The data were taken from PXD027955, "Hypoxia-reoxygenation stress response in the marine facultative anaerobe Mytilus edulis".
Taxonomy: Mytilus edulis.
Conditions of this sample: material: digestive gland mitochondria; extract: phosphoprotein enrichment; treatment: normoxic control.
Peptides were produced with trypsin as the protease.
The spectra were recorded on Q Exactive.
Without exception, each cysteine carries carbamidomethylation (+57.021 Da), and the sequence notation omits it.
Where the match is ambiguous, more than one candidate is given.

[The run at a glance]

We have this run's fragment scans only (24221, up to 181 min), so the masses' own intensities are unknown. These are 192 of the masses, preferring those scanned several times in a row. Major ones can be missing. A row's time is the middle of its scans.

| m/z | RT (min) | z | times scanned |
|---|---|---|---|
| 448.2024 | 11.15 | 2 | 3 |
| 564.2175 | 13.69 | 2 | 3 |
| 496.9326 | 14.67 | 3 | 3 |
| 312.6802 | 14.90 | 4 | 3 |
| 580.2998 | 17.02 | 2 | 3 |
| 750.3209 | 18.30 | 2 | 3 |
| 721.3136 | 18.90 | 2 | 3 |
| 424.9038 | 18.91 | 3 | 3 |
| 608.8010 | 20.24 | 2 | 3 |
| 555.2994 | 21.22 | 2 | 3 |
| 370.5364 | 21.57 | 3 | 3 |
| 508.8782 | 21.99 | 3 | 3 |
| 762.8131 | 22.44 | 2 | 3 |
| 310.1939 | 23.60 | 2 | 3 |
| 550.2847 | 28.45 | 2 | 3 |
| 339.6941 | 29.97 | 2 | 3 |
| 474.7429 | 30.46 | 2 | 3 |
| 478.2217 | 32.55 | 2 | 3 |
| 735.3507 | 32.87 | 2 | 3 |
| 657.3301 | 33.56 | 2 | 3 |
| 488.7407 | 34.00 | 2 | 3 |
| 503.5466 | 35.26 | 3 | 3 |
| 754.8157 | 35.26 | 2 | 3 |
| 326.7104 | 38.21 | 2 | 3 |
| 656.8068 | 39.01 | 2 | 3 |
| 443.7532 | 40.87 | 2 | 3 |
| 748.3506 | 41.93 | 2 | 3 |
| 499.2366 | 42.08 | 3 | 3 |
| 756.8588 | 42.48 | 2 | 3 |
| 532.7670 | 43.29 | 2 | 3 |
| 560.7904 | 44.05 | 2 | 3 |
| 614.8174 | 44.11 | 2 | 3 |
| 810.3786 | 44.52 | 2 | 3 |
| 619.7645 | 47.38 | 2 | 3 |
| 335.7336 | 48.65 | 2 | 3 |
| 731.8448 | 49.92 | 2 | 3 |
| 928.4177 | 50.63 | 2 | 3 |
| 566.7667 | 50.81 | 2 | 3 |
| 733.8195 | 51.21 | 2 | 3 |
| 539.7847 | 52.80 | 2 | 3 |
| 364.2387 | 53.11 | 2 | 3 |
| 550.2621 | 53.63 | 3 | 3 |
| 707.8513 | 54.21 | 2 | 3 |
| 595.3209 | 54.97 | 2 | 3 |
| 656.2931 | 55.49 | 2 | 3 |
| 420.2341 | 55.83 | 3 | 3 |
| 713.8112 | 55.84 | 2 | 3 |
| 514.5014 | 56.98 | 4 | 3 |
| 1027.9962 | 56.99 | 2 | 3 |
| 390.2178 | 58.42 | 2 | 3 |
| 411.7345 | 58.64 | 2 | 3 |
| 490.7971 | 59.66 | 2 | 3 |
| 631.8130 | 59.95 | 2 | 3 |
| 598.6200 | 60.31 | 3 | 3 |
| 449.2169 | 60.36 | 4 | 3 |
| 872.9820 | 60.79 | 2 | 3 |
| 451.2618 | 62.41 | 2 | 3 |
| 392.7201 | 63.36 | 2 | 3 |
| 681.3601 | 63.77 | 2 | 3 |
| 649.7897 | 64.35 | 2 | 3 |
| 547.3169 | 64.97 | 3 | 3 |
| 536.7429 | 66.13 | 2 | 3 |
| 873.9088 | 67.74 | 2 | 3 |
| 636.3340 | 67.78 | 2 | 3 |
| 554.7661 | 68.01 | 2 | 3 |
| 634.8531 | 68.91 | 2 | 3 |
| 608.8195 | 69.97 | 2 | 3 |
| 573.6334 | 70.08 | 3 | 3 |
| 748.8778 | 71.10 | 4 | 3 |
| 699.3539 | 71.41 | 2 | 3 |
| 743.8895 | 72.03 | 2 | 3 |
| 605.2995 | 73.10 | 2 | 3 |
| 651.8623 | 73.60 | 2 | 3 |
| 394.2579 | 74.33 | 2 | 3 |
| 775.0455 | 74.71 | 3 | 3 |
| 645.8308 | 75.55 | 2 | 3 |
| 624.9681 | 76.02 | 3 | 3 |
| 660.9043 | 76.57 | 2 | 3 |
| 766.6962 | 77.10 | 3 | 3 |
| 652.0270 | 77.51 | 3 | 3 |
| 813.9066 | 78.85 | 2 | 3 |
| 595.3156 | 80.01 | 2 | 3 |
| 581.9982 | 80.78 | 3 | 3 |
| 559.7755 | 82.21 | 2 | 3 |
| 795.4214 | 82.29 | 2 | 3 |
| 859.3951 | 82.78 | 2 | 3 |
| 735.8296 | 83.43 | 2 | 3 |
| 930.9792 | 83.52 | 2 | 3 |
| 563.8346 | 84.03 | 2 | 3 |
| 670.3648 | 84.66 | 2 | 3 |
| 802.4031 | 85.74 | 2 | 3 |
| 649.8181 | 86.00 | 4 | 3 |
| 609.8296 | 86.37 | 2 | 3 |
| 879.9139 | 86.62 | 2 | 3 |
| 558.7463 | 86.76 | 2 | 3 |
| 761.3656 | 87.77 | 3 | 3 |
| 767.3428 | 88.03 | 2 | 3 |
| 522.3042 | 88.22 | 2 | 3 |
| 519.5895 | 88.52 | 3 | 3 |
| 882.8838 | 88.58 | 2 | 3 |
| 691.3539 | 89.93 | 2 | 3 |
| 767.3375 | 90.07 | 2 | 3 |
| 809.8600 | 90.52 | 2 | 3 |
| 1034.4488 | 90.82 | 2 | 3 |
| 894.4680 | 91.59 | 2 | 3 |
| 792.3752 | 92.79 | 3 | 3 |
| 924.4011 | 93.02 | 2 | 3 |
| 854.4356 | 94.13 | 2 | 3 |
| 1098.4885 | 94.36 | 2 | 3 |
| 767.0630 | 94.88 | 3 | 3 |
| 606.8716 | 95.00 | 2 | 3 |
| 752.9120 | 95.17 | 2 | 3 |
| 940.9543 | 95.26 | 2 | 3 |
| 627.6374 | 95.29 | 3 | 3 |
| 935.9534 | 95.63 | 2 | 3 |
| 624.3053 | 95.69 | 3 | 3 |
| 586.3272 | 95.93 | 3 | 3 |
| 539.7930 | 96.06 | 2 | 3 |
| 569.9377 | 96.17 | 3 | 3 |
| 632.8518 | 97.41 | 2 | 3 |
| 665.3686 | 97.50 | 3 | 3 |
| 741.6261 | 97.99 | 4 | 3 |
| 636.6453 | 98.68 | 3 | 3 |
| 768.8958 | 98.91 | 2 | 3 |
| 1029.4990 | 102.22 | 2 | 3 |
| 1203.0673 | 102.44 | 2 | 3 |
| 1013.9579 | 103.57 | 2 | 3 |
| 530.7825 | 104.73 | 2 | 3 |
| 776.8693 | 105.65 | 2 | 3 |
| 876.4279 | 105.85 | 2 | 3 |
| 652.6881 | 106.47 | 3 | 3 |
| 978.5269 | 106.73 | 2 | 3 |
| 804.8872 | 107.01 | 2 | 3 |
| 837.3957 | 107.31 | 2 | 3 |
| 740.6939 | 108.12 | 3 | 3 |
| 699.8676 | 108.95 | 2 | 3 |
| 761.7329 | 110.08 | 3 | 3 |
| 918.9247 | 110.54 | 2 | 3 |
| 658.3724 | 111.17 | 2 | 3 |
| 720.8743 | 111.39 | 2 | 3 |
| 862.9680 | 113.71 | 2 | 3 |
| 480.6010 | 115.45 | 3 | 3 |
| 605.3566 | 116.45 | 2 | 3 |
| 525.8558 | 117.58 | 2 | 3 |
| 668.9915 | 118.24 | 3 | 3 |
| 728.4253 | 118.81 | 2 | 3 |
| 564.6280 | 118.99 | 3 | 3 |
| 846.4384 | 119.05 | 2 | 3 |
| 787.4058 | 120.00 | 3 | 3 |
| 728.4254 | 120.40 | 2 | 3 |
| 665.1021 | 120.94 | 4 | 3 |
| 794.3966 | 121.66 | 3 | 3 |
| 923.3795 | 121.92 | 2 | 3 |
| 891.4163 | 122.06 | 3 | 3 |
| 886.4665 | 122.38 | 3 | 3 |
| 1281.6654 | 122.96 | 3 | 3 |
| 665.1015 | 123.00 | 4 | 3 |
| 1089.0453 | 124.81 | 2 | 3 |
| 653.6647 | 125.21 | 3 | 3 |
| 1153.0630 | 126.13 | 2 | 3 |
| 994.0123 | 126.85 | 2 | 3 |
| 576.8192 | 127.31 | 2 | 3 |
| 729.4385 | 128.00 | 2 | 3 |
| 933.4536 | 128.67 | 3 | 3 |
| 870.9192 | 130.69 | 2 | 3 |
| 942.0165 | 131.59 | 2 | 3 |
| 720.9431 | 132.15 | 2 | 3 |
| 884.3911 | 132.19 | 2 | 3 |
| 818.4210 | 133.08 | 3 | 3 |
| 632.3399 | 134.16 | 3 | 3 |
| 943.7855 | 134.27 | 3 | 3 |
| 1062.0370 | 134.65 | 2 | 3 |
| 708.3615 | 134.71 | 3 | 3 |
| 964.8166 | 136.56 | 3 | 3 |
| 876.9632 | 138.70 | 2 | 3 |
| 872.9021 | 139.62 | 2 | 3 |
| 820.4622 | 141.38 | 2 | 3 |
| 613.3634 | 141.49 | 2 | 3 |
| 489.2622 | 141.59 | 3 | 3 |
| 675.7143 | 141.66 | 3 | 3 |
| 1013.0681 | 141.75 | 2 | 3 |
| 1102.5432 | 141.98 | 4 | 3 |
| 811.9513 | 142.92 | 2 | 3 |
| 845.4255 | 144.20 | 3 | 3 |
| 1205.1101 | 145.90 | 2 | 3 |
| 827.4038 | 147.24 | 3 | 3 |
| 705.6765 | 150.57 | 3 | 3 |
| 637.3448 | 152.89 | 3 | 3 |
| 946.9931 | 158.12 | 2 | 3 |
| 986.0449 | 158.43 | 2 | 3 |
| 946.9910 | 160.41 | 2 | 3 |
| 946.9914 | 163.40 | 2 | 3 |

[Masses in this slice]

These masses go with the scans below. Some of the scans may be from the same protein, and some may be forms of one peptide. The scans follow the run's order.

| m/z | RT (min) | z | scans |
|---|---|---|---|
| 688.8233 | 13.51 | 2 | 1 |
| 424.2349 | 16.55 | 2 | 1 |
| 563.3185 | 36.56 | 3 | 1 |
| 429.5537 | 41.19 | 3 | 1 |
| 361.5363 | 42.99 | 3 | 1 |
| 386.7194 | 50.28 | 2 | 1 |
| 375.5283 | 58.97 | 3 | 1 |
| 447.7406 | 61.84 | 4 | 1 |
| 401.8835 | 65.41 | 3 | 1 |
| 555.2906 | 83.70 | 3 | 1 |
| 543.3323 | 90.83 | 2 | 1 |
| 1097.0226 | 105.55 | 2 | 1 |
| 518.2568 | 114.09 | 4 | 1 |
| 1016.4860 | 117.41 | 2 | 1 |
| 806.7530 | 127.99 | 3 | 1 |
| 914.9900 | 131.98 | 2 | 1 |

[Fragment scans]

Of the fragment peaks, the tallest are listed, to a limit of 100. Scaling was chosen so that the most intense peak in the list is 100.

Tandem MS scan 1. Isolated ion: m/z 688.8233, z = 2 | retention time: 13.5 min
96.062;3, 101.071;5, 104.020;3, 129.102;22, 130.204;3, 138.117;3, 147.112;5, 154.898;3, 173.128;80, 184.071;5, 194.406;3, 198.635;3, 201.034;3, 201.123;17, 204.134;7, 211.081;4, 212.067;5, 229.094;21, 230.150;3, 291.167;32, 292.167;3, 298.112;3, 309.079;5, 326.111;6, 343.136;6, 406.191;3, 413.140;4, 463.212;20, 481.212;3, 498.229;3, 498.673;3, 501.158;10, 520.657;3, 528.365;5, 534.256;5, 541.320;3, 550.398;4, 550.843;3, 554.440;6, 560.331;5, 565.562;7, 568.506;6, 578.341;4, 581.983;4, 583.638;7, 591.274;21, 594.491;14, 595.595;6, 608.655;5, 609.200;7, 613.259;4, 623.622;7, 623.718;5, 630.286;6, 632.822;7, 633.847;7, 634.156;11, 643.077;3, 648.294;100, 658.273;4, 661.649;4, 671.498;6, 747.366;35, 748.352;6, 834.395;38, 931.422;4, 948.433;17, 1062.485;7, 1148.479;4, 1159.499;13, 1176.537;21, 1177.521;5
Shortlist:
1. TVNNNSVGGAGDSGK [very high, 99%]
Assigned peaks: y8 (648.294), a2 (173.128), y10 (834.395), y9 (747.366), y3 (291.167), y1-H2O (129.102), y13 (1176.537), y7 (591.274), internal NN (229.094), y5 (463.212), b2 (201.123), y11 (948.433), y13-NH3 (1159.499), y2 (204.134), y12 (1062.485), b6 (630.286), internal NNN (343.136), y6 (534.256), y1 (147.112), y11-NH3 (931.422), b6-NH3 (613.259), y4 (406.191)

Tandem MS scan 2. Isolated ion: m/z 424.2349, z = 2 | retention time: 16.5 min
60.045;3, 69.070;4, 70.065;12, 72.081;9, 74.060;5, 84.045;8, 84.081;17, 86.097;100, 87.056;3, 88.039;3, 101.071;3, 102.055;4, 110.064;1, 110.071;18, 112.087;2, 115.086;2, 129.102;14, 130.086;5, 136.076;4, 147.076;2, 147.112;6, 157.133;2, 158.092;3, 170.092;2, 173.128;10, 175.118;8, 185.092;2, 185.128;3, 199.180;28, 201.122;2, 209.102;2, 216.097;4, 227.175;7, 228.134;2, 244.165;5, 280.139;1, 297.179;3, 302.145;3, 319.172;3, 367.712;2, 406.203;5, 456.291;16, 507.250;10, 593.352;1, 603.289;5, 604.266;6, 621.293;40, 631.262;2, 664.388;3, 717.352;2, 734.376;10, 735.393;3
Shortlist:
1. ILNTSSGR [very high, 99%]
Assigned peaks: imm L/I (86.097), y6 (621.293), a2 (199.180), y5 (507.250), y7 (734.376), y1 (175.118), b2 (227.175), y6-NH3 (604.266), y4 (406.203), y6-H2O (603.289), imm T (74.060), internal NT (216.097), y3-NH3 (302.145), imm N (87.056), imm S (60.045), y1-NH3 (158.092), y3 (319.172), y7-NH3 (717.352), internal LN (228.134), imm R-NH3 (112.087)

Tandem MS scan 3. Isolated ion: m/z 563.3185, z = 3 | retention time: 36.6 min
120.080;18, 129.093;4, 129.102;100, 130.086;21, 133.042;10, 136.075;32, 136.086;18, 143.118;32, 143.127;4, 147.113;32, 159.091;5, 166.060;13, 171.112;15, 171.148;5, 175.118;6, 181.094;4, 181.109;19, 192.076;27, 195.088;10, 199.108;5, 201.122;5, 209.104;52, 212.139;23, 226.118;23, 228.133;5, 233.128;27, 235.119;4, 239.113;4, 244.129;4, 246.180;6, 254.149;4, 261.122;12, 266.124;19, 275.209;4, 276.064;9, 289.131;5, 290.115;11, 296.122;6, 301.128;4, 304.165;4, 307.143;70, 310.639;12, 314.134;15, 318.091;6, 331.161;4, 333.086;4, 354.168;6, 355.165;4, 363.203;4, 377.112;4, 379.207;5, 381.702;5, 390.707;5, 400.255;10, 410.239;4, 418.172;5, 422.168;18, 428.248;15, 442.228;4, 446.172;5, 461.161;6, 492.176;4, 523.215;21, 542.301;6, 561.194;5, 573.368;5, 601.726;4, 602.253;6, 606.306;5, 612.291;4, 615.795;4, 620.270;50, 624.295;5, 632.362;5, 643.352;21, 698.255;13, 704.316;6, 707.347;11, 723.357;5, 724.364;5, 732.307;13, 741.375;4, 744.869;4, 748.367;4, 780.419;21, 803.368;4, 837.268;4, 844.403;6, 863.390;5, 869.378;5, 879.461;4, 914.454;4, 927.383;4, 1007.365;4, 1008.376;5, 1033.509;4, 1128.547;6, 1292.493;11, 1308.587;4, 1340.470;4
Shortlist: unassigned

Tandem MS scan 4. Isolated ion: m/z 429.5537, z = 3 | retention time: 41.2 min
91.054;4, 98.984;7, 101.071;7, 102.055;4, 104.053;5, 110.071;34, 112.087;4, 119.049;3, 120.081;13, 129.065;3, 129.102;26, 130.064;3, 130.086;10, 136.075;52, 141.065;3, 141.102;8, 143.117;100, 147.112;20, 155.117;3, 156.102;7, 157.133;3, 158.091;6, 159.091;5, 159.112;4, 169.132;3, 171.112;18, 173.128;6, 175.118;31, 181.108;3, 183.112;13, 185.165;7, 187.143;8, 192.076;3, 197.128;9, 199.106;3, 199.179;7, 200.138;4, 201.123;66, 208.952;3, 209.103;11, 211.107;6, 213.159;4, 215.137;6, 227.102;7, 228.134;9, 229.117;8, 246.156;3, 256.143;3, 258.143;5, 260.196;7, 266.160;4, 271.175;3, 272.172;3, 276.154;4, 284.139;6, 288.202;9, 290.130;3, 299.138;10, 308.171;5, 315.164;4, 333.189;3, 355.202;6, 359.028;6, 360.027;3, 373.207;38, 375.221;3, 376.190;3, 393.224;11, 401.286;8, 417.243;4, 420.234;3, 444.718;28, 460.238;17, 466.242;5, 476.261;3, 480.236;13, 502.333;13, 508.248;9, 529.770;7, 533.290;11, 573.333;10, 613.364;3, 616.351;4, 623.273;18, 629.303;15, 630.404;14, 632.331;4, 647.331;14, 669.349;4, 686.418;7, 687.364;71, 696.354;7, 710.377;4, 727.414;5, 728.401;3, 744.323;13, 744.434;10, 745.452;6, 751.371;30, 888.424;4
Shortlist:
1. DIVAHKDDFAR [very high, 99%]
Assigned peaks: a2 (201.123), imm H (110.071), y1 (175.118), y6 (751.371), y7(2+) (444.718), y5 (623.273), imm F (120.081), y8(2+) (480.236), y3 (393.224), y4 (508.248), b2 (229.117), y9(2+) (529.770), y1-NH3 (158.091), b2-H2O (211.107), internal VAH (308.171), imm R-NH3 (112.087), y7 (888.424), y2 (246.156), y6(2+) (376.190)

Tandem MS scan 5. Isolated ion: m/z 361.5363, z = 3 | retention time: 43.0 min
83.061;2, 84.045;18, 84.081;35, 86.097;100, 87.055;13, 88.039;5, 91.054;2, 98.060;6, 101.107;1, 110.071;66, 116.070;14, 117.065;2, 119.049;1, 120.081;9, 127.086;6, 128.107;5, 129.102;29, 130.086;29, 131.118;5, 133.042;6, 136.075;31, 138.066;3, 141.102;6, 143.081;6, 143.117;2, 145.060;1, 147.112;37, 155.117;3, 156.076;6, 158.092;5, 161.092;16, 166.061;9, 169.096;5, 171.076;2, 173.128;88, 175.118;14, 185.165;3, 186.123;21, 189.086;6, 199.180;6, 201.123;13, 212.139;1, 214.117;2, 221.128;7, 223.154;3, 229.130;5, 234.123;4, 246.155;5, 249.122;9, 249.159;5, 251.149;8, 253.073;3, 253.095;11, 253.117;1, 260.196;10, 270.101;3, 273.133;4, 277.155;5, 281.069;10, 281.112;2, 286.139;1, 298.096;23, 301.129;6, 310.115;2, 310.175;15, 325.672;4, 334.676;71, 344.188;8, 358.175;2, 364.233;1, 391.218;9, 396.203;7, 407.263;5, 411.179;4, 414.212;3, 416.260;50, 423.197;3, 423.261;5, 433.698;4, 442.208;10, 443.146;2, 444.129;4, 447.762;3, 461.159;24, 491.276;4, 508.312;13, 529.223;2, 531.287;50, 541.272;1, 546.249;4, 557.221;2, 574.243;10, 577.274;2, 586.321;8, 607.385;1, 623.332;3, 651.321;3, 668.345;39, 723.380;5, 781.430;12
Shortlist:
1. TSLIHDGLAR [very high, 99%]
Assigned peaks: imm L/I (86.097), y6(2+) (334.676), imm H (110.071), y5 (531.287), y4 (416.260), y6 (668.345), a2 (161.092), y1 (175.118), y7 (781.430), y7(2+) (391.218), b2 (189.086), y2 (246.155), y2-NH3 (229.130), imm D (88.039), y1-NH3 (158.092), y9(2+) (491.276), y6-H2O(2+) (325.672), internal IHDG (423.197), y8(2+) (447.762), y6-NH3 (651.321), internal HDG (310.115), b2-H2O (171.076), internal DGL (286.139), internal LIH (364.233)

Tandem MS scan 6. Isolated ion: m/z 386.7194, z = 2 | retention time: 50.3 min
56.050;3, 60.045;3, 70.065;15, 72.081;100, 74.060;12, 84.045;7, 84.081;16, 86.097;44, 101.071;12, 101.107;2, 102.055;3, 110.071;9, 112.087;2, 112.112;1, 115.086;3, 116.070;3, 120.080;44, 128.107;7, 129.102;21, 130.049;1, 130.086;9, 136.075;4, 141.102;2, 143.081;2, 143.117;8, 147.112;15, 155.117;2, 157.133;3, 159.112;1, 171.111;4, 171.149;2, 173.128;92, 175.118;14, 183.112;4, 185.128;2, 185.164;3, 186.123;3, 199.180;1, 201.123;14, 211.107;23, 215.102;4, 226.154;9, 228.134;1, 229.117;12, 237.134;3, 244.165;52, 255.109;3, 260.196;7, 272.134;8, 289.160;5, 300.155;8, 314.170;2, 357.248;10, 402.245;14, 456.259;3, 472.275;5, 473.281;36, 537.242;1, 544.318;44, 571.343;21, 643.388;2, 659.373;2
Shortlist:
1. [Acetyl]-SVAAINR [very high, 99%]
Assigned peaks: imm V (72.081), y5 (544.318), imm L/I (86.097), y4 (473.281), b2-H2O (211.107), y3 (402.245), y1 (175.118), a2 (201.123), b2 (229.117), internal VA-CO (143.117), b3 (300.155), y2-NH3 (272.134), y2 (289.160), internal VA (171.111), imm S (60.045), internal AA-CO (115.086), a1 (102.055), y4-NH3 (456.259), internal AI-CO (157.133), internal AA (143.081), internal AI (185.128), imm R-NH3 (112.087), y6 (643.388), internal IN (228.134), b1 (130.049)

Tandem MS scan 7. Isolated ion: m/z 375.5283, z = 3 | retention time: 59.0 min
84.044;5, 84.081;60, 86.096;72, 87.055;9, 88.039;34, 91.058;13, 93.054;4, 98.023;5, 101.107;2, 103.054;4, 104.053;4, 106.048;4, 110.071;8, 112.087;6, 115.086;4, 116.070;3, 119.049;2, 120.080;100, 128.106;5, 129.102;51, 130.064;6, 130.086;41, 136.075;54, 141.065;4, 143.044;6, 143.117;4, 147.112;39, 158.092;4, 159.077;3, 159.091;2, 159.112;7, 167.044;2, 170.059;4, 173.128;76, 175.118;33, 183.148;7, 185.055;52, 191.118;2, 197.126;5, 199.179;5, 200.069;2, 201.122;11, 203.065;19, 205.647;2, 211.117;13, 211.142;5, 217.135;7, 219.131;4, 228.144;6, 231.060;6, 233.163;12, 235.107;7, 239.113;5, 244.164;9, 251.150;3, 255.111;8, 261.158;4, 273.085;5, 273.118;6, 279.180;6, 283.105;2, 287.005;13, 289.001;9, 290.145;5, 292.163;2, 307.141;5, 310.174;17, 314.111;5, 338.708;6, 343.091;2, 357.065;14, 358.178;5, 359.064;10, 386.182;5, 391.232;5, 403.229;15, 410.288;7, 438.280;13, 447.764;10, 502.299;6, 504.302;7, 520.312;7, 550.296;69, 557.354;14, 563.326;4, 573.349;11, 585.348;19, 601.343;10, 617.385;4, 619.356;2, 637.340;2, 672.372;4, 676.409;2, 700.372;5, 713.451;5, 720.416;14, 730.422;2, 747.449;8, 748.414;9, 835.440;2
Shortlist:
1. DDFARPLYK [very high, 99%]
Assigned peaks: imm F (120.080), imm L/I (86.096), imm K-NH3 (84.081), imm Y (136.075), y1-H2O (129.102), y1-NH3 (130.086), y1 (147.112), a1 (88.039), a2 (203.065), y2 (310.174), internal ARPL (438.280), y7(2+) (447.764), y6 (747.449), y4 (520.312), y4-H2O (502.299), imm R-NH3 (112.087), b2 (231.060), y5(2+) (338.708), y2-H2O (292.163), y6-NH3 (730.422), imm K (101.107), y5 (676.409)

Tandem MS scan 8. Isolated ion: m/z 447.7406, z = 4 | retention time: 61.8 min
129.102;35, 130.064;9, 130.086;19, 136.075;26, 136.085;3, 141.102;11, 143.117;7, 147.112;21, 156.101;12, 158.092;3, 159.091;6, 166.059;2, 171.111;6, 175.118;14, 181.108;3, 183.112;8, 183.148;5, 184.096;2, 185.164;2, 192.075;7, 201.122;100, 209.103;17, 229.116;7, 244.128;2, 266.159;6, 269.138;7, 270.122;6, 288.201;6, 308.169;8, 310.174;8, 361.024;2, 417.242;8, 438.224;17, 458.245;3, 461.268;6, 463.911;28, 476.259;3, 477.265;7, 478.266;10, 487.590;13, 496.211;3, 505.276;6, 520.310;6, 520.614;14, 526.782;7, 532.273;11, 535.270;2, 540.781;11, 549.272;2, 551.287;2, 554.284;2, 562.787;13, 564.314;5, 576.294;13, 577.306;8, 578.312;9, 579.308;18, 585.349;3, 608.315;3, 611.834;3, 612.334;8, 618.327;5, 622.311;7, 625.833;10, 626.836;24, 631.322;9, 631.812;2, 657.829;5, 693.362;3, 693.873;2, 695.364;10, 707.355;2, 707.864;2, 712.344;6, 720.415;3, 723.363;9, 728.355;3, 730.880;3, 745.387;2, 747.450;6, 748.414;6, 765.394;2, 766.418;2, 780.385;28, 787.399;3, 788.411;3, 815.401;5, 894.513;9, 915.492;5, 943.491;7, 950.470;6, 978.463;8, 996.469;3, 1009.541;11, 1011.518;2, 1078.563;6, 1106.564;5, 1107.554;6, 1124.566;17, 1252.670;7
Compared with scan 4, this peptide measures about 501.29 Da heavier. Shared peaks include that scan's b2. Shifted by that mass: that scan's y2 to 747.450 (y6 here), y3 to 894.513 (y7 here), y4 to 1009.541 (y8 here), y5 to 1124.566 (y9 here), y6 to 1252.670 (y10 here).
Shortlist:
1. DIVAHKDDFARPLYK [very high, 99%]
Assigned peaks: a2 (201.122), y1-H2O (129.102), y11(3+) (463.911), imm Y (136.075), y10(2+) (626.836), y1 (147.112), y1-NH3 (130.086), y9 (1124.566), internal AH (209.103), y13(3+) (520.614), y12(3+) (487.590), y9(2+) (562.787), y8 (1009.541), y11(2+) (695.364), y7 (894.513), internal VAH (308.169), y2 (310.174), b2 (229.116), internal VA-CO (143.117), y10 (1252.670), y8(2+) (505.276), internal HK (266.159), y6 (747.450), y4 (520.310), internal VA (171.111), y10-NH3(2+) (618.327), y9-H2O (1106.564), internal AH-CO (181.108), internal HKDD (496.211), y12(2+) (730.880), internal KD (244.128)

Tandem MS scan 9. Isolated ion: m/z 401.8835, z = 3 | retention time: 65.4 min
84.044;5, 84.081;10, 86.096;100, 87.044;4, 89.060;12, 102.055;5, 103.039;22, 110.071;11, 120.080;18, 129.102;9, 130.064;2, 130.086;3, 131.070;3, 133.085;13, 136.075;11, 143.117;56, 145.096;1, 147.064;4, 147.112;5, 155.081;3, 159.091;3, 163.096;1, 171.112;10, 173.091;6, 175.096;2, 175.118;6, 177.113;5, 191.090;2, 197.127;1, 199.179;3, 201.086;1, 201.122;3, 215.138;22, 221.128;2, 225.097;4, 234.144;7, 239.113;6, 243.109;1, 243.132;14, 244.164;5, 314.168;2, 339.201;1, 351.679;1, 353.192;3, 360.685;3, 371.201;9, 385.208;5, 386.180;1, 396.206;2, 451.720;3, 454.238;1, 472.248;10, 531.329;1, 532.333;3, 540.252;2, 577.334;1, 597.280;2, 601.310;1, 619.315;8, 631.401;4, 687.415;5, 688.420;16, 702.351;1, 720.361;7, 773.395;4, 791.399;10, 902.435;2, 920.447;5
Shortlist:
1. GILEATFTHSK [very high, 99%]
Assigned peaks: imm L/I (86.096), a2 (143.117), internal LE-CO (215.138), imm F (120.080), internal LE (243.132), imm H (110.071), y4 (472.248), y7 (791.399), imm K-NH3 (84.081), b2 (171.112), y1-H2O (129.102), y3 (371.201), y5 (619.315), y2 (234.144), y6 (720.361), internal TH (239.113), internal AT (173.091), y1 (147.112), imm E (102.055), imm E-H2O (84.044), y8 (920.447), y7-H2O (773.395), internal HS (225.097), y1-NH3 (130.086), y3-H2O (353.192), y8-H2O(2+) (451.720), internal AT-H2O (155.081), y6(2+) (360.685), y8-H2O (902.435), y7(2+) (396.206), internal LEA (314.168), y6-H2O(2+) (351.679), internal FTH (386.180), y5-H2O (601.310), y4-H2O (454.238), internal EA (201.086), internal AT-CO (145.096), y6-H2O (702.351)

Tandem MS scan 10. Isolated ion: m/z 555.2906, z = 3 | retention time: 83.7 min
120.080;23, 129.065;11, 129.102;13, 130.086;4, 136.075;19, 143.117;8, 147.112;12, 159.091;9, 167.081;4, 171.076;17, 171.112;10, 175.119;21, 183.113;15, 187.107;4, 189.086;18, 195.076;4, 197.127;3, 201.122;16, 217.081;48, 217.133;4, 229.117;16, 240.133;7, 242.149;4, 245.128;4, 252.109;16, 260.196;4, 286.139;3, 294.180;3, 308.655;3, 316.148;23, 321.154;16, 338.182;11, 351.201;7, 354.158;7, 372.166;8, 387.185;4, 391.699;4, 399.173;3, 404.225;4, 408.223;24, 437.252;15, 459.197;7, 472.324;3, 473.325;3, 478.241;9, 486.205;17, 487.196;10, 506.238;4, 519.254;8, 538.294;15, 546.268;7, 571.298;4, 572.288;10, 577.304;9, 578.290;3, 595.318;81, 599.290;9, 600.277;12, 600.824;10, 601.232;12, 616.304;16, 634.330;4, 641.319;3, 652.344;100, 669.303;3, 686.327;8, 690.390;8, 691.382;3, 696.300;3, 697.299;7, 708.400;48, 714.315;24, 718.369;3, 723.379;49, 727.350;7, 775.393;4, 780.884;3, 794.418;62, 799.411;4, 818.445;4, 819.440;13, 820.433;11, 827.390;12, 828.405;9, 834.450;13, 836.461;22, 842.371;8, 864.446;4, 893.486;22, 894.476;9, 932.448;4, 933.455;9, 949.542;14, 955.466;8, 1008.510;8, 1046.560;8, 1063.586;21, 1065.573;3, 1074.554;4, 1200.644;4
Shortlist: no reliable match

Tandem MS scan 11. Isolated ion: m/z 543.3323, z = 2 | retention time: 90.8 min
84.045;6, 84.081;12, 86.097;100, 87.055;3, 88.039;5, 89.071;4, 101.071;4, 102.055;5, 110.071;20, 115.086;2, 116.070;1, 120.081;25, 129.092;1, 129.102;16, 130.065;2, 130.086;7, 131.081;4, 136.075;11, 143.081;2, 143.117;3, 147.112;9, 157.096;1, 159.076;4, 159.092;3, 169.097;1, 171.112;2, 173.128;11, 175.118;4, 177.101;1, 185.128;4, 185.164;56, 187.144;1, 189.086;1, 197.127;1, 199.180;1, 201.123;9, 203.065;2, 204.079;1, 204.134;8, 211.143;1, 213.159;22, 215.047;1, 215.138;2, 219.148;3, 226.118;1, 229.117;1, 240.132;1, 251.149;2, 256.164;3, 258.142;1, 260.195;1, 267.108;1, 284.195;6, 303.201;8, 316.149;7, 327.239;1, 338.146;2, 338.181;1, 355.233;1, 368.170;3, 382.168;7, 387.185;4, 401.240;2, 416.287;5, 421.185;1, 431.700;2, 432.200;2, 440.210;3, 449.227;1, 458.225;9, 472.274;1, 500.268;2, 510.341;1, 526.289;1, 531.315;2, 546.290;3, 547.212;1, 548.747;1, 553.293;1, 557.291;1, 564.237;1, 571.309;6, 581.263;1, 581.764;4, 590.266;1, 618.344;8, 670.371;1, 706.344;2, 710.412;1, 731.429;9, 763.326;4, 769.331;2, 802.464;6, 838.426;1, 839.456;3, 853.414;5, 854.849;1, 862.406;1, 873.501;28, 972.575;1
Shortlist:
1. LVAALSDIVGK [very high, 99%]
Assigned peaks: imm L/I (86.097), a2 (185.164), y9 (873.501), b2 (213.159), y1-H2O (129.102), imm K-NH3 (84.081), internal LS-CO (173.128), y1 (147.112), internal LS (201.123), y7 (731.429), y6 (618.344), y2 (204.134), y3 (303.201), internal LSD (316.149), y1-NH3 (130.086), y8 (802.464), b3 (284.195), y4 (416.287), imm D (88.039), internal ALSD (387.185), internal AL (185.128), internal VA-CO (143.117), internal AAL (256.164), internal SD (203.065), internal AA-CO (115.086), internal AA (143.081), internal VA (171.112), y5 (531.315), a4 (327.239), internal VG (157.096), y10 (972.575), internal DI (229.117), b7 (670.371), b4 (355.233)

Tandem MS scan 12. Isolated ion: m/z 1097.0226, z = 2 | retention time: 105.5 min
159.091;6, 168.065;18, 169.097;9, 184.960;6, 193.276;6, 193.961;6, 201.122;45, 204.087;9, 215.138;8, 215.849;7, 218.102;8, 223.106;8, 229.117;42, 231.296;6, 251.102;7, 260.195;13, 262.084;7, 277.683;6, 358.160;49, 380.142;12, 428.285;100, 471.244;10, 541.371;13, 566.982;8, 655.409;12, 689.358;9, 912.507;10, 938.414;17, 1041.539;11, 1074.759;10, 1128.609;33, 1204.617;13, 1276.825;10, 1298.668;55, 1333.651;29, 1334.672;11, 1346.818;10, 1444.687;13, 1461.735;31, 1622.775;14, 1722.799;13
Shortlist:
1. DIEITCQEYEQENLPALK [very high, 99%]
Assigned peaks: y4 (428.285), b3 (358.160), a2 (201.122), b2 (229.117), y12 (1461.735), y11 (1333.651), y14 (1722.799), y5 (541.371), y10 (1204.617), y2 (260.195), y12-NH3 (1444.687), y6 (655.409), y9 (1041.539), y8 (912.507), b4 (471.244), internal PA (169.097), internal IT (215.138), internal TC (262.084)

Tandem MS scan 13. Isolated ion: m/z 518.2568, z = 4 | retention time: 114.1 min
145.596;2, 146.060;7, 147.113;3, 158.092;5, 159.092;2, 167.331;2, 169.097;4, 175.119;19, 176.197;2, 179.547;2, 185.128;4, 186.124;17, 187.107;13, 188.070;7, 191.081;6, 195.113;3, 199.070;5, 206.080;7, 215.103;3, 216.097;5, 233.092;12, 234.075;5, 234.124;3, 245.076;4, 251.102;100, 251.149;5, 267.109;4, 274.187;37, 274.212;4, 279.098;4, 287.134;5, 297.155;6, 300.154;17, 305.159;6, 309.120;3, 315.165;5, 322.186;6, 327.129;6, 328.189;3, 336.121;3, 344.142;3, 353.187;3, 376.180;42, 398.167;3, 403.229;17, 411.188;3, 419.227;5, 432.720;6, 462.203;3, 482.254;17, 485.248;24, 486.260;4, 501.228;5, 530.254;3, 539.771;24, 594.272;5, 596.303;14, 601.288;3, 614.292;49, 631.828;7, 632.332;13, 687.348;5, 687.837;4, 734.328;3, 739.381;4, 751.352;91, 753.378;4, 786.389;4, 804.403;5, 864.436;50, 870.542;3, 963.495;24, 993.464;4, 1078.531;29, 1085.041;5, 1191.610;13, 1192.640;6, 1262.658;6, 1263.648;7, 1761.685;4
Shortlist:
1. DYGKESQALDVLHEYFR [high, 90%]
Assigned peaks: a2 (251.102), y5 (751.352), y6 (864.436), y4 (614.292), y5(2+) (376.180), y8 (1078.531), y8(2+) (539.771), y3 (485.248), y7 (963.495), y1 (175.119), internal ALD (300.154), internal GK (186.124), y7(2+) (482.254), y9(2+) (596.303), internal DV-CO (187.107), y9 (1191.610), y10(2+) (631.828), y10 (1262.658), internal GKE-H2O (297.155), y6(2+) (432.720), y2 (322.186), y2-NH3 (305.159), internal GKE (315.165), internal LH (251.149), y11-NH3(2+) (687.348), internal SQA (287.134), y1-NH3 (158.092), internal SQ (216.097), b2 (279.098), y12(2+) (739.381), internal HE (267.109), internal AL (185.128), y5-NH3 (734.328), b3 (336.121), internal DV (215.103), internal LDV (328.189)

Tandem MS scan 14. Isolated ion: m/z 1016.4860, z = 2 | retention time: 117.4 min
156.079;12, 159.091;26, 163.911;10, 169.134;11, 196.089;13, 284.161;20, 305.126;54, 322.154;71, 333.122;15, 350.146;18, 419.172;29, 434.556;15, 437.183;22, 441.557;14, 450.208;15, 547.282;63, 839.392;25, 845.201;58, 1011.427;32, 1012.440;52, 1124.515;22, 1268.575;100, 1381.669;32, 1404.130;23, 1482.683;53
Shortlist:
1. WYSITLGSIGDYEGTQNK [very high, 99%]
Assigned peaks: y12 (1268.575), a2 (322.154), y5 (547.282), y14 (1482.683), y13 (1381.669), y9 (1011.427), b3-H2O (419.172), imm W (159.091), y7 (839.392), y10 (1124.515), b3 (437.183), b2 (350.146)

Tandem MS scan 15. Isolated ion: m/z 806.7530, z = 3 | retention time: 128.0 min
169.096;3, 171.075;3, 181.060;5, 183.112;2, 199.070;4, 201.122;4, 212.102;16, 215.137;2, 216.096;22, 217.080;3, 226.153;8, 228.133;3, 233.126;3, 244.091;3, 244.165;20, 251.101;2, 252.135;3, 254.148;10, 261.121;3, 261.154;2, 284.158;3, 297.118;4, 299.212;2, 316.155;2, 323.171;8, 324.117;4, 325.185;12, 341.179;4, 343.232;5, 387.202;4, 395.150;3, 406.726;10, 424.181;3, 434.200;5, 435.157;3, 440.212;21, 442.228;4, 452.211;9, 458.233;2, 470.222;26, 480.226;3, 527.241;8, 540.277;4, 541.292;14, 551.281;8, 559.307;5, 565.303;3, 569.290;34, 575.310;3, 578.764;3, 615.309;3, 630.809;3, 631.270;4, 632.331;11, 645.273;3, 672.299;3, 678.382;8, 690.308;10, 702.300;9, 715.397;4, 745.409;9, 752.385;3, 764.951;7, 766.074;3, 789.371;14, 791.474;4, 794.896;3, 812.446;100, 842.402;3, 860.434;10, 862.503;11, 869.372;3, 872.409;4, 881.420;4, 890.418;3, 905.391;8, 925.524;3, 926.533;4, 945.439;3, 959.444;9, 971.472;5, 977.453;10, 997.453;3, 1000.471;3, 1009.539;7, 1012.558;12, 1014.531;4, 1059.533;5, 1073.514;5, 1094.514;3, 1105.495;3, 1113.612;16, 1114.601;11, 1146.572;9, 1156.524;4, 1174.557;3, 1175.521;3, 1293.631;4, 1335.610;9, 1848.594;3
Shortlist:
1. SQPNIDSYVTSITSIPGVSEVPK [very high, 99%]
Assigned peaks: y8 (812.446), internal PGVSEV (569.290), internal PGVSE (470.222), b2 (216.096), internal PNID (440.212), y2 (244.165), y11 (1113.612), y5-H2O (541.292), y10 (1012.558), internal PNI (325.185), internal PNIDSY (690.308), y8(2+) (406.726), internal PGV (254.148), b8 (905.391), internal PNIDS (527.241), y2-H2O (226.153), y3 (343.232), y5 (559.307), internal PGVS (341.179), b5 (540.277), y7 (715.397), b2-NH3 (199.070), b10 (1105.495), y9 (925.524), b11-NH3 (1175.521)

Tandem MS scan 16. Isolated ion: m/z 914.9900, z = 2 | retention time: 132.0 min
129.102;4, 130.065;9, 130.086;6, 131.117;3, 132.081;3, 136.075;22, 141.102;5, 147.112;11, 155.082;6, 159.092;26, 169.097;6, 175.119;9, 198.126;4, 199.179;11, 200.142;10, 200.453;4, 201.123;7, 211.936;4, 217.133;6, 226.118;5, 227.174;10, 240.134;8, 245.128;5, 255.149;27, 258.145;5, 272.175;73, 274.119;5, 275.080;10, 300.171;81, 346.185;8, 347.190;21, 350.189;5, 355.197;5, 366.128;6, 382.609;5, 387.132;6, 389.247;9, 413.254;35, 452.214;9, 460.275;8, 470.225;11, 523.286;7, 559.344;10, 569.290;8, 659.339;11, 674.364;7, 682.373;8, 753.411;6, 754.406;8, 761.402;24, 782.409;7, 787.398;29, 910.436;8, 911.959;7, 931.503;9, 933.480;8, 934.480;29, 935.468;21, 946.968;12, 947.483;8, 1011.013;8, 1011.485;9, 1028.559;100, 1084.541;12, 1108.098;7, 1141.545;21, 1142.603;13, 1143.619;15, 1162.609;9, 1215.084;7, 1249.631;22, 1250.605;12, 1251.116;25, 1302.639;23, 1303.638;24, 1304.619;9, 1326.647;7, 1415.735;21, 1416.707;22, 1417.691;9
Shortlist: no peptide assigned

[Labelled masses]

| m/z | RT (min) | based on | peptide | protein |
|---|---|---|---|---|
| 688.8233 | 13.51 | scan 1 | TVNNNSVGGAGDSGK | Microtubule-associated protein RP/EB family member 1 (A0A8S3RY54) |
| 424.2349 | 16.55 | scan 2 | ILNTSSGR | 3-hydroxyisobutyrate dehydrogenase (A0A8S3VNM0) |
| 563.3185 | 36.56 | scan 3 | unknown | - |
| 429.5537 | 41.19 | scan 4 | DIVAHKDDFAR | Major facilitator superfamily (MFS) profile domain-containing protein (A0A8S3QGH7) |
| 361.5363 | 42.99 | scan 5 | TSLIHDGLAR | 40S ribosomal protein S12 (A0A8S3QDN3) |
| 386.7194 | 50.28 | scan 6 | [Acetyl]-SVAAINR | PXMP4 (A0A8S3UGY7) |
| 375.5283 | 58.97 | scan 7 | DDFARPLYK | Major facilitator superfamily (MFS) profile domain-containing protein (A0A8S3QGH7) |
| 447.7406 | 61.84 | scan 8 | DIVAHKDDFARPLYK | Major facilitator superfamily (MFS) profile domain-containing protein (A0A8S3QGH7) |
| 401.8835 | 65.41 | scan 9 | GILEATFTHSK | PXMP4 (A0A8S3UGY7) |
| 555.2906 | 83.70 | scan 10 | unknown | - |
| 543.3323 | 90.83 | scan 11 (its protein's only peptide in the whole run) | LVAALSDIVGK | Probable D-lactate dehydrogenase, mitochondrial (A0A8S3T945) (rests on one peptide) |
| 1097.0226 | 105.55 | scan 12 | DIEITCQEYEQENLPALK | Microtubule-associated protein RP/EB family member 1 (A0A8S3RY54) |
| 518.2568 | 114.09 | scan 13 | DYGKESQALDVLHEYFR | 40S ribosomal protein S12 (A0A8S3QDN3) |
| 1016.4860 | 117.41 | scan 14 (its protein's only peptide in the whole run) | WYSITLGSIGDYEGTQNK | RMDN3 (A0A8S3TVW5) (rests on one peptide) |
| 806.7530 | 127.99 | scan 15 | SQPNIDSYVTSITSIPGVSEVPK | Major facilitator superfamily (MFS) profile domain-containing protein (A0A8S3QGH7) |
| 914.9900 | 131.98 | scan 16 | unknown | - |

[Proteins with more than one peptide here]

- Scans 1 and 12: 2 peptides of Microtubule-associated protein RP/EB family member 1 (MEDL_23786, A0A8S3RY54). These scans cover residues 381-395 and 426-443 of its 473 residues.
- Scans 4, 7, 8 and 15: 4 peptides of Major facilitator superfamily (MFS) profile domain-containing protein (MEDL_10382, A0A8S3QGH7). These scans cover residues 285-299 and 316-338 of its 576 residues.
- Scans 5 and 13: 2 peptides of 40S ribosomal protein S12 (MEDL_8657, A0A8S3QDN3). These scans cover residues 91-100 and 180-196 of its 199 residues.
- Scans 6 and 9: 2 peptides of PXMP4 (MEDL_52754, A0A8S3UGY7). These scans cover residues 2-8 and 58-68 of its 199 residues.